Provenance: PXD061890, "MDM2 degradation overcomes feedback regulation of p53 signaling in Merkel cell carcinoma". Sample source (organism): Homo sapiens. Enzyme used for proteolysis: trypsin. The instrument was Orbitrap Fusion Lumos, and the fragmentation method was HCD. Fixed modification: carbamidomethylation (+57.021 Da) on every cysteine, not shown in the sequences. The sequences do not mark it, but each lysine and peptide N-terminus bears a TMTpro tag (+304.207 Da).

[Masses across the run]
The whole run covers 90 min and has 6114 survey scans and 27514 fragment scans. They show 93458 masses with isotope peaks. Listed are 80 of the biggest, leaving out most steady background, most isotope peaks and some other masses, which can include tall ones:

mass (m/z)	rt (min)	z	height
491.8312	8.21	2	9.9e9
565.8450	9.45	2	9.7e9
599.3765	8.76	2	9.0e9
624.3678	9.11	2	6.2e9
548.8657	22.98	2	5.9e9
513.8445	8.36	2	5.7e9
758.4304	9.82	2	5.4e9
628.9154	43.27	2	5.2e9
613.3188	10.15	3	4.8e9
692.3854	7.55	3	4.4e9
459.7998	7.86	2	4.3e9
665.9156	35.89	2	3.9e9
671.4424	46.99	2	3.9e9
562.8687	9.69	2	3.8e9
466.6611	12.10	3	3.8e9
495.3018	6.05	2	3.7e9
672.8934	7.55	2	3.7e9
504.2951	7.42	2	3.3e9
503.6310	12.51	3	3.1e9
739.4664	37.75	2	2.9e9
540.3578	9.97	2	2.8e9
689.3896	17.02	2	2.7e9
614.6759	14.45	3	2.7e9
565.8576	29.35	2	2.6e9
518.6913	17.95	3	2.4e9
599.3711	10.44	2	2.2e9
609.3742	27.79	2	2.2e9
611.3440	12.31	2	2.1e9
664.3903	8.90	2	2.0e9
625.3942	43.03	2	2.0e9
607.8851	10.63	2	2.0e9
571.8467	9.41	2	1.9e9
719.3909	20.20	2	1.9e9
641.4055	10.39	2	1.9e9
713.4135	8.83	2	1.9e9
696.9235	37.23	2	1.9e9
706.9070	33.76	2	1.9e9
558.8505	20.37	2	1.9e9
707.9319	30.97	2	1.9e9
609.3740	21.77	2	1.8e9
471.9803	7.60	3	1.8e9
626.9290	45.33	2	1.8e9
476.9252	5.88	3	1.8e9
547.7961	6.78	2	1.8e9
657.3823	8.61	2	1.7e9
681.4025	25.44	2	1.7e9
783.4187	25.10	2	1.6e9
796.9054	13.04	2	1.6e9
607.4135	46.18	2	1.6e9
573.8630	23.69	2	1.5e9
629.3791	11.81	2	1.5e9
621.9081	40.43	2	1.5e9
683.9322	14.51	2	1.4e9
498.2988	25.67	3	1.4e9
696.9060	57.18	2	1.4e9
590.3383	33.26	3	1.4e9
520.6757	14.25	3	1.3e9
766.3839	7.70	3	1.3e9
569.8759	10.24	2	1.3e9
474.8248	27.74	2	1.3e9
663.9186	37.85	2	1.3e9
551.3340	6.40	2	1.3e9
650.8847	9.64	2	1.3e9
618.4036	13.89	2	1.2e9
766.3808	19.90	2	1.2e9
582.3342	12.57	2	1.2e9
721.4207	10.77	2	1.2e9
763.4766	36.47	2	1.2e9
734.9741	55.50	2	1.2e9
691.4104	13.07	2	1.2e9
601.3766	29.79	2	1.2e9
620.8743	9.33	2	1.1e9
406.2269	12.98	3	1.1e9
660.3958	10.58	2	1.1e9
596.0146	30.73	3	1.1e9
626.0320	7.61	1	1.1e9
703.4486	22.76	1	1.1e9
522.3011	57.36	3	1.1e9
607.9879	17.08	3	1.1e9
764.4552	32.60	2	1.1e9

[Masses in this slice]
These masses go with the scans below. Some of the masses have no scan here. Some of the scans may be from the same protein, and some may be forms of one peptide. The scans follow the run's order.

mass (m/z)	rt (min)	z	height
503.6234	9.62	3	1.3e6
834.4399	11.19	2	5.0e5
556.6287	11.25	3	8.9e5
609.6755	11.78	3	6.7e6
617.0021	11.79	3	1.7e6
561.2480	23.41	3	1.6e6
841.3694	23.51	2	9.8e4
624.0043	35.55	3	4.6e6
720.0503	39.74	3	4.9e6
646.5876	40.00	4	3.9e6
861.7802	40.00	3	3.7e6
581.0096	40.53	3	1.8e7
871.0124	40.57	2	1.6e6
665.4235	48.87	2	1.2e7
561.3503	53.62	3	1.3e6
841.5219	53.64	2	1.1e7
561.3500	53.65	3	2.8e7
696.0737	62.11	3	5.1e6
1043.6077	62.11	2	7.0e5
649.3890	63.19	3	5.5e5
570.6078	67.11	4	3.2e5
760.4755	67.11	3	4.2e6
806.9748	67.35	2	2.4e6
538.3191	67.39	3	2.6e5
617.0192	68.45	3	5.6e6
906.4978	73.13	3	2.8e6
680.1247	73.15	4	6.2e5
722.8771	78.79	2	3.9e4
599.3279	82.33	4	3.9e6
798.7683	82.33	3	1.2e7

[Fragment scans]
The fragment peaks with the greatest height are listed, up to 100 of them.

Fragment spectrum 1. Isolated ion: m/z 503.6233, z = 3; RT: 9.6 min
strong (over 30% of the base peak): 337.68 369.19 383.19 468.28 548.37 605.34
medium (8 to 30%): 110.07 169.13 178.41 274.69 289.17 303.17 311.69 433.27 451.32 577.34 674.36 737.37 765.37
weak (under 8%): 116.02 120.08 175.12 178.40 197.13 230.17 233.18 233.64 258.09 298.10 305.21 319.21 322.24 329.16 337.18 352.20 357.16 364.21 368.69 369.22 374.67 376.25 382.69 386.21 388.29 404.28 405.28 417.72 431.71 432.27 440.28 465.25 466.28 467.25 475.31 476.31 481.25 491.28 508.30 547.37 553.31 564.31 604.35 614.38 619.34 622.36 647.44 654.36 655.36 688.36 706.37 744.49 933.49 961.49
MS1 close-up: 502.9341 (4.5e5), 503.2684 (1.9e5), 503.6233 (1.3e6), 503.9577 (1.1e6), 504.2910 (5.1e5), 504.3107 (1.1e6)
Assignment: YHCPVPK
Match confidence: high, 99%
From: Double-stranded RNA-binding protein Staufen homolog 2 (STAU2, Q9NUL3)
Peaks accounted for:
110.07	imm H
169.13	PV-CO internal
197.13	PV internal
258.09	CP internal
274.69	y2++
298.10	HC internal
303.17	b2++
305.21	whole tag
357.16	CPV internal
383.19	b3++
431.71	b4++
440.28	a1
451.32	y1
468.28	b1
481.25	b5++
548.37	y2
577.34	a2
605.34	b2
647.44	y3
737.37	a3
744.49	y4
765.37	b3
933.49	a5
961.49	b5

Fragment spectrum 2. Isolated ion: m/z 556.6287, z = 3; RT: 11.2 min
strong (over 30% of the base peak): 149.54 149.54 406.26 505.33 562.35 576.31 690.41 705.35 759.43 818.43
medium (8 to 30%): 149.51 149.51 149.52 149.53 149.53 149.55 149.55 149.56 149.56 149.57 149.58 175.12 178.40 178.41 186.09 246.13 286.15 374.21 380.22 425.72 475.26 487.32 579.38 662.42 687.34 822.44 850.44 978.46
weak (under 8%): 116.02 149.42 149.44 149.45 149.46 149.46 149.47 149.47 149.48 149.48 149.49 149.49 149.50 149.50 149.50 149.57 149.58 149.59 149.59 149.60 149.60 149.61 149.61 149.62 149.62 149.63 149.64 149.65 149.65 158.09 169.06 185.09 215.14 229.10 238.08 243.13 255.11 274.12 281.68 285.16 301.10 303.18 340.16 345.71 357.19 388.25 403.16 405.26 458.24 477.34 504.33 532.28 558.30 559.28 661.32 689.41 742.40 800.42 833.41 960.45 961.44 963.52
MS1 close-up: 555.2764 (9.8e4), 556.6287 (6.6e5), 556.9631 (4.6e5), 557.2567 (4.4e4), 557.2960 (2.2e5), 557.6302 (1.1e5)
Assignment: TVGQCLETTAQR
Match confidence: high, 99%
From: Medium-chain acyl-CoA ligase ACSF2, mitochondrial (ACSF2, Q96CM8)
Peaks accounted for:
158.09	y1-NH3
175.12	y1
186.09	GQ internal
215.14	LE-CO internal
243.13	LE internal
246.13	CL-CO internal
274.12	CL internal
285.16	VGQ internal
286.15	y2-NH3
303.18	y2
357.19	y3-NH3
374.21	y3
403.16	CLE internal
406.26	b1
458.24	y4-NH3
475.26	y4
477.34	a2
487.32	b2-H2O
505.33	b2
558.30	y5-H2O
559.28	y5-NH3
562.35	b3
576.31	y5
662.42	a4
687.34	y6-H2O
690.41	b4
705.35	y6
800.42	y7-H2O
818.43	y7
822.44	a5
833.41	b5-NH3
850.44	b5
960.45	y8-H2O
961.44	y8-NH3
963.52	b6
978.46	y8

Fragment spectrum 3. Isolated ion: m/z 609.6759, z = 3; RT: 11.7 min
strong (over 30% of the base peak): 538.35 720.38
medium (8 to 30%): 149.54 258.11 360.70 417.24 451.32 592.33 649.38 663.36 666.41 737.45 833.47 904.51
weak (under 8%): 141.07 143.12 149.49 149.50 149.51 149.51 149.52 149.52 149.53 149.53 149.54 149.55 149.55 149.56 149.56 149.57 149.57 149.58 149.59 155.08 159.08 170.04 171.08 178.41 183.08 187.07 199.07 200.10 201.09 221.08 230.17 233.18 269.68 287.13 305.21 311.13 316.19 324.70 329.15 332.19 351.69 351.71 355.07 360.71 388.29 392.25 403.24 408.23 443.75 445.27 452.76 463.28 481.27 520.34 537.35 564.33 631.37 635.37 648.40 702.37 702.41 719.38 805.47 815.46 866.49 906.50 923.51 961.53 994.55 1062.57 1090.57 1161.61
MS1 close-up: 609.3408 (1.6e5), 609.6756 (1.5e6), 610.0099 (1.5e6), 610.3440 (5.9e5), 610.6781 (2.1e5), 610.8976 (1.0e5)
Assignment: SAEAGIAGEAQSK
Match confidence: high, 99%
From: ATP-dependent RNA helicase DHX29 (DHX29, Q7Z478)
Peaks accounted for:
159.08	GE-CO internal
183.08	AE-H2O internal
187.07	GE internal
200.10	AQ internal
201.09	AE internal
258.11	EAG internal
269.68	y2++
287.13	AQS internal
305.21	whole tag
311.13	EAQ-H2O internal
324.70	y3-H2O++
329.15	EAQ internal
360.71	y4-NH3++
392.25	b1
445.27	b2-H2O
451.32	y1
463.28	b2
520.34	y2-H2O
538.35	y2
564.33	a3
592.33	b3
635.37	a4
648.40	y3-H2O
649.38	y3-NH3
663.36	b4
666.41	y3
702.37	b5-H2O
720.38	b5
737.45	y4
805.47	a6
815.46	b6-H2O
833.47	b6
866.49	y5
904.51	b7
923.51	y6
961.53	b8
994.55	y7
1062.57	a9
1090.57	b9
1161.61	b10

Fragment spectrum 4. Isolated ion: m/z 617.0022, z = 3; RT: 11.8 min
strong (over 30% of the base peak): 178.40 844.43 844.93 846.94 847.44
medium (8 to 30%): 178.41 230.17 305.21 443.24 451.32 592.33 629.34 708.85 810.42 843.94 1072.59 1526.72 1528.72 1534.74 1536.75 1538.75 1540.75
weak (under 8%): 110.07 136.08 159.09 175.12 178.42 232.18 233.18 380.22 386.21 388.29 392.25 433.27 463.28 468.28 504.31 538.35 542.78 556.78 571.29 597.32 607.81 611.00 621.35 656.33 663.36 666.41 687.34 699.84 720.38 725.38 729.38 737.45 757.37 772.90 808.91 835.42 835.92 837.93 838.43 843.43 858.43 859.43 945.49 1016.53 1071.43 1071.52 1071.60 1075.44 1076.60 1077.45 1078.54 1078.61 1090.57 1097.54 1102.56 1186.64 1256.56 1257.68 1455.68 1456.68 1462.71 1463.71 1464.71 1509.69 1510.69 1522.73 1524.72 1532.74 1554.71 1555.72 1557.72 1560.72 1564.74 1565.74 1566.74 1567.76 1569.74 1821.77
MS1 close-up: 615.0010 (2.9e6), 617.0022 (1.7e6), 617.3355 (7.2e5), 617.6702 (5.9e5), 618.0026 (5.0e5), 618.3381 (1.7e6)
Assignment: SAEAGIAGEAQSK with a sodium ion in place of a proton (+21.982 Da) (unlocalised)
Match confidence: low, 40%
From: ATP-dependent RNA helicase DHX29 (DHX29, Q7Z478), if the peptide is right
Peaks accounted for:
305.21	whole tag
392.25	b1
451.32	y1
463.28	b2
538.35	y2
592.33	b3
611.00	prec-H2O+++
629.34	y10++
663.36	b4
666.41	y3
720.38	b5
729.38	y12++
737.45	y4
945.49	y6
1016.53	y7
1186.64	y9
1257.68	y10

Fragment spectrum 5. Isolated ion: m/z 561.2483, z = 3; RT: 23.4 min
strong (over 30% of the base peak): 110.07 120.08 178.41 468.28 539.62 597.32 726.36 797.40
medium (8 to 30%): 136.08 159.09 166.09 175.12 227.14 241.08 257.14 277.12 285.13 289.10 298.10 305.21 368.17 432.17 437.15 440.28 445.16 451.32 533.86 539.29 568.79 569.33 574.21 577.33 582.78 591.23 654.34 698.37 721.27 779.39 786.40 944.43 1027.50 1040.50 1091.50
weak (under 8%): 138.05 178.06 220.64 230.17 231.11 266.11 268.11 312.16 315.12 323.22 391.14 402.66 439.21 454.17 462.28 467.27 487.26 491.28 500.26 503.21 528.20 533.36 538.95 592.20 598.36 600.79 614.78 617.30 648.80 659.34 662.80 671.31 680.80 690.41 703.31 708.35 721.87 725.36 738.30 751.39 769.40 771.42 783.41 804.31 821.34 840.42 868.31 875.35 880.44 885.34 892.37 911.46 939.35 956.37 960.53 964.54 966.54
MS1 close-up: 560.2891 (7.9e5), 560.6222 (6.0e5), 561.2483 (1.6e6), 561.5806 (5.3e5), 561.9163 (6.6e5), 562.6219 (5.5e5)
Assignment: YEEAM[+15.9949]FHCQF
Match confidence: high, 99%
From: Inactive tyrosine-protein kinase 7 (PTK7, Q13308)
Peaks accounted for:
110.07	imm H
120.08	imm F
136.08	imm Y
166.09	y1
257.14	FH-CO internal
277.12	y2-NH3
285.13	FH internal
289.10	CQ internal
298.10	HC internal
305.21	whole tag
432.17	M[+15.9949]FH internal
437.15	y3-NH3
440.28	a1
445.16	FHC internal
454.17	y3
468.28	b1
503.21	AM[+15.9949]FH internal
569.33	a2
574.21	y4-NH3
591.23	y4
592.20	M[+15.9949]FHC internal
597.32	b2
614.78	b7++
698.37	a3
708.35	b3-H2O
721.27	y5-NH3
726.36	b3
738.30	y5
769.40	a4
779.39	b4-H2O
797.40	b4
821.34	y6-CH4SO
868.31	y6-NH3
880.44	b5-CH4SO
885.34	y6
892.37	y7-CH4SO
939.35	y7-NH3
944.43	b5
956.37	y7
1027.50	b6-CH4SO
1091.50	b6

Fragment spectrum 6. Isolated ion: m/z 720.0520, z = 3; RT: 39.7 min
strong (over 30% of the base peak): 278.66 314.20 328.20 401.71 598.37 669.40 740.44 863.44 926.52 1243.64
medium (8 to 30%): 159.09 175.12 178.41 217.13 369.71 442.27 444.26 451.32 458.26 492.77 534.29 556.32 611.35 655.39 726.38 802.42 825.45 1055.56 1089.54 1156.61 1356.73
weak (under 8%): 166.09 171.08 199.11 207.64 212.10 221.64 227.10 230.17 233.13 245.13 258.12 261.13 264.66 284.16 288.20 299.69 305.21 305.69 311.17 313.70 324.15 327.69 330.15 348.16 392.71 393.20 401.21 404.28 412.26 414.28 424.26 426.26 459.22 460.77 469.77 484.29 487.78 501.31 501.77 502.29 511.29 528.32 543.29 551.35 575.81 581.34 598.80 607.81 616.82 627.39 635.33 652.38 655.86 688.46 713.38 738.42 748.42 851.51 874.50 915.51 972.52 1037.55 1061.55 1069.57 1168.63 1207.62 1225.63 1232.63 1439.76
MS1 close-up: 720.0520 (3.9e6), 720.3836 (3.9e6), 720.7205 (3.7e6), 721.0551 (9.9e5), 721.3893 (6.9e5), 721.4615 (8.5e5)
Assignment: HNVM[+15.9949]ISTEWAAPNVLR
Match confidence: high, 99%
From: Methanethiol oxidase (SELENBP1, Q13228)
Peaks accounted for:
159.09	imm W
175.12	y1
212.10	PN internal
221.64	b1++
233.13	M[+15.9949]I-CO internal
258.12	WA internal
261.13	M[+15.9949]I internal
278.66	b2++
288.20	y2
299.69	y5++
305.21	whole tag
311.17	PNV internal
328.20	b3++
330.15	M[+15.9949]IS-H2O internal
348.16	M[+15.9949]IS internal
392.71	b4-H2O++
393.20	b4-NH3++
401.71	b4++
414.28	a1
424.26	PNVL internal
442.27	b1
458.26	b5++
484.29	y4-NH3
492.77	b6-H2O++
501.31	y4
501.77	b6++
528.32	a2
543.29	b7-H2O++
556.32	b2
581.34	y5-NH3
598.37	y5
607.81	b8-H2O++
616.82	b8++
627.39	a3
652.38	y6-NH3
655.39	b3
669.40	y6
738.42	b4-CH4SO
740.44	y7
802.42	b4
851.51	b5-CH4SO
915.51	b5
926.52	y8
1037.55	y9-H2O
1055.56	y9
1156.61	y10
1168.63	b8-CH4SO
1225.63	y11-H2O
1232.63	b8
1243.64	y11
1356.73	y12
1439.76	y13-CH4SO

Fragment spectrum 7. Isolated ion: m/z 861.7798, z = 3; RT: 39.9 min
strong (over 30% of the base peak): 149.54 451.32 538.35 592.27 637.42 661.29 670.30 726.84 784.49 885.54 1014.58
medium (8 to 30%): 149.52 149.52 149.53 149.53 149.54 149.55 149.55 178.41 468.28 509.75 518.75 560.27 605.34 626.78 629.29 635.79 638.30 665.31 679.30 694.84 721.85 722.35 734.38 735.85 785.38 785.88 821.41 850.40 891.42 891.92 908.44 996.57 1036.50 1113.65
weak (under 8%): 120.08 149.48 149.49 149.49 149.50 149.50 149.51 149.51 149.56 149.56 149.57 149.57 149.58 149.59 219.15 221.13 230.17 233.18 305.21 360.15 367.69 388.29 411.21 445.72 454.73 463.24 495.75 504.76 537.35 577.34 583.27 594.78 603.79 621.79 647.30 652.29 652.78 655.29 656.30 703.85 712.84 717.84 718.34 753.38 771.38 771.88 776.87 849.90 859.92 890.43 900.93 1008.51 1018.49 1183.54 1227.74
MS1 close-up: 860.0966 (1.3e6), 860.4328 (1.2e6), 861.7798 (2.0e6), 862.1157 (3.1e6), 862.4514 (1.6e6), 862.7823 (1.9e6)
Assignment: YHESSQM[+15.9949]SSLVETFVSK
Match confidence: high, 99%
From: ATP-dependent RNA helicase DHX29 (DHX29, Q7Z478)
Peaks accounted for:
120.08	imm F
305.21	whole tag
367.69	b3++
411.21	b4++
445.72	b5-H2O++
451.32	y1
454.73	b5++
468.28	b1
509.75	b6-H2O++
518.75	b6++
538.35	y2
577.34	a2
583.27	b7-H2O++
592.27	b7++
605.34	b2
626.78	b8-H2O++
635.79	b8++
637.42	y3
670.30	b9-H2O++
679.30	b9++
726.84	b10-H2O++
734.38	b3
735.85	b10++
776.87	b11-NH3++
784.49	y4
785.38	b11++
785.88	b11++ 13C
821.41	b4
849.90	b12++
850.40	b12++ 13C
885.54	y5
890.43	b5-H2O
891.42	b13-H2O++
891.92	b13-H2O++ 13C
908.44	b5
996.57	y6-H2O
1008.51	a6
1014.58	y6
1018.49	b6-H2O
1036.50	b6
1113.65	y7
1183.54	b7

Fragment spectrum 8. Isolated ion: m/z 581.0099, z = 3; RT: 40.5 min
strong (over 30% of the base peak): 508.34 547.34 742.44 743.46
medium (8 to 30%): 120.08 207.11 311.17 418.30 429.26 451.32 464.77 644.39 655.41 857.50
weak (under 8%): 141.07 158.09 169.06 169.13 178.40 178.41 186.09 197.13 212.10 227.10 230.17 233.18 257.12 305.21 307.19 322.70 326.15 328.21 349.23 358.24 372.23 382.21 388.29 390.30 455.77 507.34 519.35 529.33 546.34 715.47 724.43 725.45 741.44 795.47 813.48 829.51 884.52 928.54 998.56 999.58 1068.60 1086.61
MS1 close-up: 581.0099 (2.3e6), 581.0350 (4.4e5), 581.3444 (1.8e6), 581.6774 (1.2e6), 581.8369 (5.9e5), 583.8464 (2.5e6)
Assignment: LEPVNAASFGK
Match confidence: high, 99%
From: MHC class II regulatory factor RFX1 (RFX1, P22670)
Peaks accounted for:
120.08	imm F
158.09	NA-CO internal
169.13	PV-CO internal
186.09	NA internal
197.13	PV internal
227.10	EP internal
257.12	NAA internal
305.21	whole tag
311.17	PVN internal
328.21	y3++
382.21	PVNA internal
390.30	a1
418.30	b1
451.32	y1
508.34	y2
519.35	a2
529.33	b2-H2O
547.34	b2
644.39	b3
655.41	y3
715.47	a4
724.43	y4-H2O
725.45	b4-H2O
742.44	y4
743.46	b4
795.47	y5-H2O
813.48	y5
829.51	a5
857.50	b5
884.52	y6
928.54	b6
998.56	y7
999.58	b7
1068.60	b8-H2O
1086.61	b8

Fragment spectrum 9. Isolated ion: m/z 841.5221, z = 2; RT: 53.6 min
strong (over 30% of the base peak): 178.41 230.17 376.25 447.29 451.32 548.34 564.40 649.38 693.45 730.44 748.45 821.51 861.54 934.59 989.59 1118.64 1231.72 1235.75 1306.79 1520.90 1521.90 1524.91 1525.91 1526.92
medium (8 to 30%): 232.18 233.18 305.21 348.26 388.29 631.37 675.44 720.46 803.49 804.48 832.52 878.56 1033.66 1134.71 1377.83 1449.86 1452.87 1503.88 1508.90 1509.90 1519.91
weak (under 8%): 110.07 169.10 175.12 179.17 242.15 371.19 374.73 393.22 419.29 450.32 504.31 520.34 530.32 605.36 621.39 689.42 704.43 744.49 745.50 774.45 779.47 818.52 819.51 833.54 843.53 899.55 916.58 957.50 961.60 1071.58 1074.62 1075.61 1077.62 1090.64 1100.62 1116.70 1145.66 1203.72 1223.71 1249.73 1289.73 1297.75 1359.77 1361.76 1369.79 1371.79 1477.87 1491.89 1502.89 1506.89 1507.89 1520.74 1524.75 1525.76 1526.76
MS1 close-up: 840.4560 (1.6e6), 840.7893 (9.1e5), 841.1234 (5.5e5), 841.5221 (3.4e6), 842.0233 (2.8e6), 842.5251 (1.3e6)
Assignment: AATTVLQELK
Match confidence: high, 99%
From: Double-stranded RNA-binding protein Staufen homolog 2 (STAU2, Q9NUL3)
Peaks accounted for:
242.15	LQ internal
305.21	whole tag
348.26	a1
371.19	LQE internal
376.25	b1
419.29	a2
447.29	b2
451.32	y1
520.34	a3
530.32	b3-H2O
548.34	b3
564.40	y2
621.39	a4
631.37	b4-H2O
649.38	b4
675.44	y3-H2O
693.45	y3
720.46	a5
730.44	b5-H2O
748.45	b5
803.49	y4-H2O
804.48	y4-NH3
821.51	y4
832.52	prec-H2O++
833.54	a6
843.53	b6-H2O
861.54	b6
916.58	y5-H2O
934.59	y5
961.60	a7
989.59	b7
1033.66	y6
1090.64	a8
1100.62	b8-H2O
1116.70	y7-H2O
1118.64	b8
1134.71	y7
1203.72	a9
1231.72	b9
1235.75	y8
1306.79	y9

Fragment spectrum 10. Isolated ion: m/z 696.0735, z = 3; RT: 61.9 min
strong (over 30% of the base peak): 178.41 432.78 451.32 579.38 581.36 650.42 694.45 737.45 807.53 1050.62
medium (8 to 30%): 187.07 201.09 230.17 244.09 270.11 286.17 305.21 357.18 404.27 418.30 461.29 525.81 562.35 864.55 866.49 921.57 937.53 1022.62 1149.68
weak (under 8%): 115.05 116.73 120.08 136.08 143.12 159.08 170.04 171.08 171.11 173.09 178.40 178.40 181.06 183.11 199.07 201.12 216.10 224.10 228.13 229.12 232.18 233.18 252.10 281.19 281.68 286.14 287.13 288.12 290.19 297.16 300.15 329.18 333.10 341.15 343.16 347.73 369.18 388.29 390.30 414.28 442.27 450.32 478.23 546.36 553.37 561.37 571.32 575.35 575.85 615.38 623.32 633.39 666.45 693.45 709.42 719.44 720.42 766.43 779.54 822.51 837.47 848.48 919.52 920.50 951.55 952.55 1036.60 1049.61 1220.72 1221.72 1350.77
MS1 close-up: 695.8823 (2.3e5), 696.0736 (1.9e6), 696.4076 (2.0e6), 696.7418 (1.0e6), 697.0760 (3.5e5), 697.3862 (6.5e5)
Assignment: LYILGGEVAESAQK
Match confidence: high, 99%
From: PAX-interacting protein 1 (PAXIP1, Q6ZW49)
Peaks accounted for:
115.05	GG internal
136.08	imm Y
143.12	LG-CO internal
159.08	SA internal
171.11	LG internal
173.09	AE-CO internal
187.07	GE internal
201.09	AE internal
201.12	EV-CO internal
228.13	LGG internal
229.12	EV internal
244.09	GGE internal
270.11	AES-H2O internal
281.68	y2-NH3++
286.14	GEV internal
287.13	SAQ internal
288.12	AES internal
290.19	y2++
300.15	EVA internal
305.21	whole tag
343.16	GGEV internal
357.18	LGGE internal
390.30	a1
418.30	b1
451.32	y1
553.37	a2
561.37	y2-H2O
562.35	y2-NH3
579.38	y2
581.36	b2
633.39	y3-NH3
650.42	y3
666.45	a3
694.45	b3
719.44	y4-H2O
720.42	y4-NH3
737.45	y4
779.54	a4
807.53	b4
848.48	y5-H2O
864.55	b5
866.49	y5
919.52	y6-H2O
920.50	y6-NH3
921.57	b6
937.53	y6
1022.62	a7
1036.60	y7
1050.62	b7
1149.68	b8
1220.72	b9
1221.72	b9 13C

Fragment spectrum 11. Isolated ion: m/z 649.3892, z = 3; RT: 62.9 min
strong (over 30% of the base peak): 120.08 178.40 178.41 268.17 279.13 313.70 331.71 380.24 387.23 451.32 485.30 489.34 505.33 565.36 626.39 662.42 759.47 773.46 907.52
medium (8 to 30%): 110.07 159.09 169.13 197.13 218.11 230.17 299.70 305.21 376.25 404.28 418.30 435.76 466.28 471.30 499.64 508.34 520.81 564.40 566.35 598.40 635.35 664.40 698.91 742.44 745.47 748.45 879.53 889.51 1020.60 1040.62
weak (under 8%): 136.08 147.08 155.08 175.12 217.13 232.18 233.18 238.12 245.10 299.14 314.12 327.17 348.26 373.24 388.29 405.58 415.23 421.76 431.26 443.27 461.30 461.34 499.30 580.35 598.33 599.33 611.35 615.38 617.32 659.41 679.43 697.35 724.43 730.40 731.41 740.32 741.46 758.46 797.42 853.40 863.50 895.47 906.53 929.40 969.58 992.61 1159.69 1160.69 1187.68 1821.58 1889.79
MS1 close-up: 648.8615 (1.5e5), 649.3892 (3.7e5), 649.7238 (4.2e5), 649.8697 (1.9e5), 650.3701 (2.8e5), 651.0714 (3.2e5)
Assignment: ALHFPVAFPPGGK
Match confidence: high, 99%
From: PAX-interacting protein 1 (PAXIP1, Q6ZW49)
Peaks accounted for:
110.07	imm H
120.08	imm F
155.08	PG internal
169.13	PV-CO internal
197.13	PV internal
268.17	PVA internal
305.21	whole tag
313.70	b3++
331.71	y4++
348.26	a1
376.25	b1
380.24	y5++
387.23	b4++
415.23	FPVA internal
435.76	b5++
451.32	y1
461.34	a2
485.30	b6++
489.34	b2
508.34	y2
520.81	b7++
565.36	y3
598.40	a3
626.39	b3
662.42	y4
742.44	y5-NH3
745.47	a4
759.47	y5
773.46	b4
889.51	y6-NH3
906.53	y6
969.58	b6
1040.62	b7
1159.69	a8
1160.69	a8 13C
1187.68	b8

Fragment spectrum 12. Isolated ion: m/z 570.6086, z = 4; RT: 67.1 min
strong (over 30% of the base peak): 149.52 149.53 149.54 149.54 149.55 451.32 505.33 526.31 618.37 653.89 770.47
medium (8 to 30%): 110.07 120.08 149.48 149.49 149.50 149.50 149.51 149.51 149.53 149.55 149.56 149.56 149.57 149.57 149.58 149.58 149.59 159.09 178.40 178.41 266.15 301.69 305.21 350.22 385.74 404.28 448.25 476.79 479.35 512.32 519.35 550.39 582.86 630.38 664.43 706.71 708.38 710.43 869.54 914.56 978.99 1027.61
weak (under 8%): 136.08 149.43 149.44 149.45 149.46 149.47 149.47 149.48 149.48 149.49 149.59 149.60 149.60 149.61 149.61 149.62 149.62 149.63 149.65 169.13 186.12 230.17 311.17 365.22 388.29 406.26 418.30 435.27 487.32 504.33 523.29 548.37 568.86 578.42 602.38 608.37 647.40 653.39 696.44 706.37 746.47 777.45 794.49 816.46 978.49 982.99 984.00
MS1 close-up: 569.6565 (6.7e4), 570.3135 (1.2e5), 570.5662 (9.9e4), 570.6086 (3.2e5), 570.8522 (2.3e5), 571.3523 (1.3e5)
Assignment: LTPLGQHLAALPVNVK
Match confidence: high, 99%
From: ATP-dependent RNA helicase DHX29 (DHX29, Q7Z478)
Peaks accounted for:
110.07	imm H
305.21	whole tag
311.17	PVN internal
418.30	b1
451.32	y1
487.32	y6++
519.35	b2
526.31	b7++
550.39	y2
582.86	b8++
618.37	b9++
647.40	y3-NH3
653.89	b10++
664.43	y3
710.43	b11++
746.47	y4-NH3
914.56	b6

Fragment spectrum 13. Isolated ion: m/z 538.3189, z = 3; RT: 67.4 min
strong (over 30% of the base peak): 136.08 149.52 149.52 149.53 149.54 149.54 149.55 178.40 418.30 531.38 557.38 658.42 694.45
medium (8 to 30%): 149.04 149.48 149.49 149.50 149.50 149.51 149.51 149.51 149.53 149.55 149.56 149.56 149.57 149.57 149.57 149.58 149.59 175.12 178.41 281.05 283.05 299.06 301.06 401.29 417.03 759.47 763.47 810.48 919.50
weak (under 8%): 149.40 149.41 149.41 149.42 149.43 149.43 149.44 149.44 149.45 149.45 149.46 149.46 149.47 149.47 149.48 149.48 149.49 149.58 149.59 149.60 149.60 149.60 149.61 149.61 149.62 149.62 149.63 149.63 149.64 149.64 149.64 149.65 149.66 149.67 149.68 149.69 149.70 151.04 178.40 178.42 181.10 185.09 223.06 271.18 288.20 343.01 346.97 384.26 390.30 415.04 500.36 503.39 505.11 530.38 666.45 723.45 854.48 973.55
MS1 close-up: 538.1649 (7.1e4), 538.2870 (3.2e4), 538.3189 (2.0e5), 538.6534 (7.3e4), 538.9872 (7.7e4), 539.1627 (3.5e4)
Assignment: LLYCTTGVLLR
Match confidence: high, 99%
From: ATP-dependent RNA helicase DHX29 (DHX29, Q7Z478) (or a close relative)
Peaks accounted for:
136.08	imm Y
175.12	y1
271.18	y2-NH3
288.20	y2
384.26	y3-NH3
390.30	a1
401.29	y3
418.30	b1
500.36	y4
503.39	a2
531.38	b2
557.38	y5
658.42	y6
666.45	a3
694.45	b3
759.47	y7
854.48	b4
919.50	y8

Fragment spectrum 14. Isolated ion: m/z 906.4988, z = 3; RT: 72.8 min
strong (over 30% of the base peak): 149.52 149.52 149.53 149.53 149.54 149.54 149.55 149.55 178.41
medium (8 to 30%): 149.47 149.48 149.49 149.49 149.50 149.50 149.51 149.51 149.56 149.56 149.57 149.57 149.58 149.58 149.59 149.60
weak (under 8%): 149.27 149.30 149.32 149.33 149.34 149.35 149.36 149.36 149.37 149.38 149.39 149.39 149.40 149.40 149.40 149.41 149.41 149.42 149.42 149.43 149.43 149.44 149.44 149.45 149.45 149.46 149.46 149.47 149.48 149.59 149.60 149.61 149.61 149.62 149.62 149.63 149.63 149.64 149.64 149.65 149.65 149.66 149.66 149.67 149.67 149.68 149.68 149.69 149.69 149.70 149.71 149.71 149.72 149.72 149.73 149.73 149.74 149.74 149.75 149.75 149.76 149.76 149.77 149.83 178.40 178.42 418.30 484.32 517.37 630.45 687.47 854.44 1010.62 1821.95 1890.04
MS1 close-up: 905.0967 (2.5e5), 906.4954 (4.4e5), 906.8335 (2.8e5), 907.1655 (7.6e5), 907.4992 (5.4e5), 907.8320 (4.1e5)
Assignment: LVLGPPEPPFSHVCQVGDPVLR
Match confidence: fairly high, 90%
From: Peptide deformylase, mitochondrial (PDF, Q9HBH1)
Peaks accounted for:
418.30	b1
484.32	y4
517.37	b2
630.45	b3
687.47	b4
854.44	y15++
1010.62	b7

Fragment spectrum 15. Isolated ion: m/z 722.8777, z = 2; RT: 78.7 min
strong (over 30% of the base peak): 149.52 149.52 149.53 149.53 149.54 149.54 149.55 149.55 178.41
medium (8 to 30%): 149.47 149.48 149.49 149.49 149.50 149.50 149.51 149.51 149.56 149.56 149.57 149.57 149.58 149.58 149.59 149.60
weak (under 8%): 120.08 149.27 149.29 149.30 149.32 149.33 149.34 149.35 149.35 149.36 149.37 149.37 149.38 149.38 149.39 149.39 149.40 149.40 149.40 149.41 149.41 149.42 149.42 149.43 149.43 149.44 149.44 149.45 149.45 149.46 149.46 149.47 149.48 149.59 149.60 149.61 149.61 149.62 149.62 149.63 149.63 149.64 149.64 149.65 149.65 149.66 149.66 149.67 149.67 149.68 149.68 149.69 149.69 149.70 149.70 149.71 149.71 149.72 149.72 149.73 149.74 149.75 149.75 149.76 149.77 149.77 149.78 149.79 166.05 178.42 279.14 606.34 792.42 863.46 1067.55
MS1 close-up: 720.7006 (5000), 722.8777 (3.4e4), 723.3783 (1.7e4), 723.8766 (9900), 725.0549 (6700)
Assignment: SDVWAFGVLM[+15.9949]
Match confidence: very low, 35%
From: Inactive tyrosine-protein kinase 7 (PTK7, Q13308), if the peptide is right
Peaks accounted for:
120.08	imm F
166.05	y1
279.14	y2
606.34	b3
792.42	b4
863.46	b5
1067.55	b7

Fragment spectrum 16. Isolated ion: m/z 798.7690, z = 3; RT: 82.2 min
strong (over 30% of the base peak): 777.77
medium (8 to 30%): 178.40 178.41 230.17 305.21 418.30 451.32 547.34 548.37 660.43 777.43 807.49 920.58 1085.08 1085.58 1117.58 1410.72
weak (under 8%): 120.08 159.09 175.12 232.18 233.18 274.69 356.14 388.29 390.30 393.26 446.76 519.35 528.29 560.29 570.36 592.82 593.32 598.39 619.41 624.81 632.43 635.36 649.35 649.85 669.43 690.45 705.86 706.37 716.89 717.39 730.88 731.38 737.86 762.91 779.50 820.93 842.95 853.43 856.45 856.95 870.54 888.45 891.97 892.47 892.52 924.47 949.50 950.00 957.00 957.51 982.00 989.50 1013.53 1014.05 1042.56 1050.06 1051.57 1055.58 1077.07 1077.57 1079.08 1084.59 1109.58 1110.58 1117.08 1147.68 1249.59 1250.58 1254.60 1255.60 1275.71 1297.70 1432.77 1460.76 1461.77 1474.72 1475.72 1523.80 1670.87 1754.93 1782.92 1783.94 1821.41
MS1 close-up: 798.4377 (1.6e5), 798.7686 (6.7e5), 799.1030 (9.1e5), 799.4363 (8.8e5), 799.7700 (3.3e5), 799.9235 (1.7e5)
Assignment: LELFLPEEYPM[+15.9949]AAPK with a sodium ion in place of a proton (+21.982 Da) (unlocalised)
Match confidence: fairly high, 90%
From: Ubiquitin-conjugating enzyme E2 N (UBE2N, P61088)
Peaks accounted for:
120.08	imm F
274.69	y2++
305.21	whole tag
390.30	a1
418.30	b1
451.32	y1
519.35	a2
547.34	b2
548.37	y2
592.82	y8-CH4SO++
593.32	y8-CH4SO++ 13C
619.41	y3
624.81	y8++
632.43	a3
660.43	b3
690.45	y4
705.86	y10-CH4SO++
706.37	y10-CH4SO++ 13C
737.86	y10++
777.43	prec-CH4SO+++
779.50	a4
807.49	b4
870.54	y6-CH4SO
920.58	b5
1297.70	b8
1410.72	y10-CH4SO
1432.77	a9
1460.76	b9
1461.77	b9 13C
1474.72	y10
1475.72	y10 13C
1523.80	y11-CH4SO
1670.87	y12-CH4SO
1782.92	b13-CH4SO
1783.94	b13-CH4SO 13C

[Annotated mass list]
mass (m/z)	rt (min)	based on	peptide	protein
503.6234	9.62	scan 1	YHCPVPK	STAU2
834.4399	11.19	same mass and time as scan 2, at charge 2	TVGQCLETTAQR	ACSF2
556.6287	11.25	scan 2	TVGQCLETTAQR	ACSF2
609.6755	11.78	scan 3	SAEAGIAGEAQSK	DHX29
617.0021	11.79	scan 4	SAEAGIAGEAQSK, carrying a sodium ion in place of a proton (+21.982 Da) at an undetermined site (only a guess)	DHX29, if the peptide is right
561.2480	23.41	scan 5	YEEAM[+15.9949]FHCQF	PTK7
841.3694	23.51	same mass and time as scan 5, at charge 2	YEEAM[+15.9949]FHCQF	PTK7
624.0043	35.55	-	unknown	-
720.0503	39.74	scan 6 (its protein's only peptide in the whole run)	HNVM[+15.9949]ISTEWAAPNVLR	SELENBP1 (rests on one peptide)
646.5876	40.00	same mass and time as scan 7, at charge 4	YHESSQM[+15.9949]SSLVETFVSK	DHX29
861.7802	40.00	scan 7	YHESSQM[+15.9949]SSLVETFVSK	DHX29
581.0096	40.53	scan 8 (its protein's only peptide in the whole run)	LEPVNAASFGK	RFX1 (rests on one peptide)
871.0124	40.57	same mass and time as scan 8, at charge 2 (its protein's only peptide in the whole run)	LEPVNAASFGK	RFX1 (rests on one peptide)
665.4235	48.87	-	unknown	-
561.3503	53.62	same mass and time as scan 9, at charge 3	AATTVLQELK	STAU2
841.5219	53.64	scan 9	AATTVLQELK	STAU2
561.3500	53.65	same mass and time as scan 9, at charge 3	AATTVLQELK	STAU2
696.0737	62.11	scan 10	LYILGGEVAESAQK	PAXIP1
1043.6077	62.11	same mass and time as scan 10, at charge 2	LYILGGEVAESAQK	PAXIP1
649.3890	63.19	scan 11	ALHFPVAFPPGGK	PAXIP1
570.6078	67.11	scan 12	LTPLGQHLAALPVNVK	DHX29
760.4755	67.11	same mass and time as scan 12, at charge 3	LTPLGQHLAALPVNVK	DHX29
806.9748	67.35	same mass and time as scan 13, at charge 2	LLYCTTGVLLR	DHX29 (or a close relative)
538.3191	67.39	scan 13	LLYCTTGVLLR	DHX29 (or a close relative)
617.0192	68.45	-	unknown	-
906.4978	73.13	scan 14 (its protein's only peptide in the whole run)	LVLGPPEPPFSHVCQVGDPVLR	PDF (rests on one peptide)
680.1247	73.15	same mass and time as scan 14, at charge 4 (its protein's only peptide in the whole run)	LVLGPPEPPFSHVCQVGDPVLR	PDF (rests on one peptide)
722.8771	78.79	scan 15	SDVWAFGVLM[+15.9949] (only a guess)	PTK7, if the peptide is right
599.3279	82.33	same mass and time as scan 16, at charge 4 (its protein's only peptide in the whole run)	LELFLPEEYPM[+15.9949]AAPK with a sodium ion in place of a proton (+21.982 Da); the site is not settled	UBE2N (rests on one peptide)
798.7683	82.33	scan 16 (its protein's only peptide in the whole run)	LELFLPEEYPM[+15.9949]AAPK with a sodium ion in place of a proton (+21.982 Da); the site is not settled	UBE2N (rests on one peptide)

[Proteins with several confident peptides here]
- Scans 1 and 9: 2 peptides of Double-stranded RNA-binding protein Staufen homolog 2 (STAU2, Q9NUL3). These scans cover residues 138-144 and 264-273 of its 570 residues.
- Scans 3, 7, 12 and 13: 4 peptides of ATP-dependent RNA helicase DHX29 (DHX29, Q7Z478). These scans cover residues 27-39, 675-685, 956-972 and 1066-1081 of its 1369 residues. 1 of the peptides could also come from a close relative. Scan 4 may belong here too.
- Scans 10 and 11: 2 peptides of PAX-interacting protein 1 (PAXIP1, Q6ZW49). These scans cover residues 692-704 and 886-899 of its 1069 residues.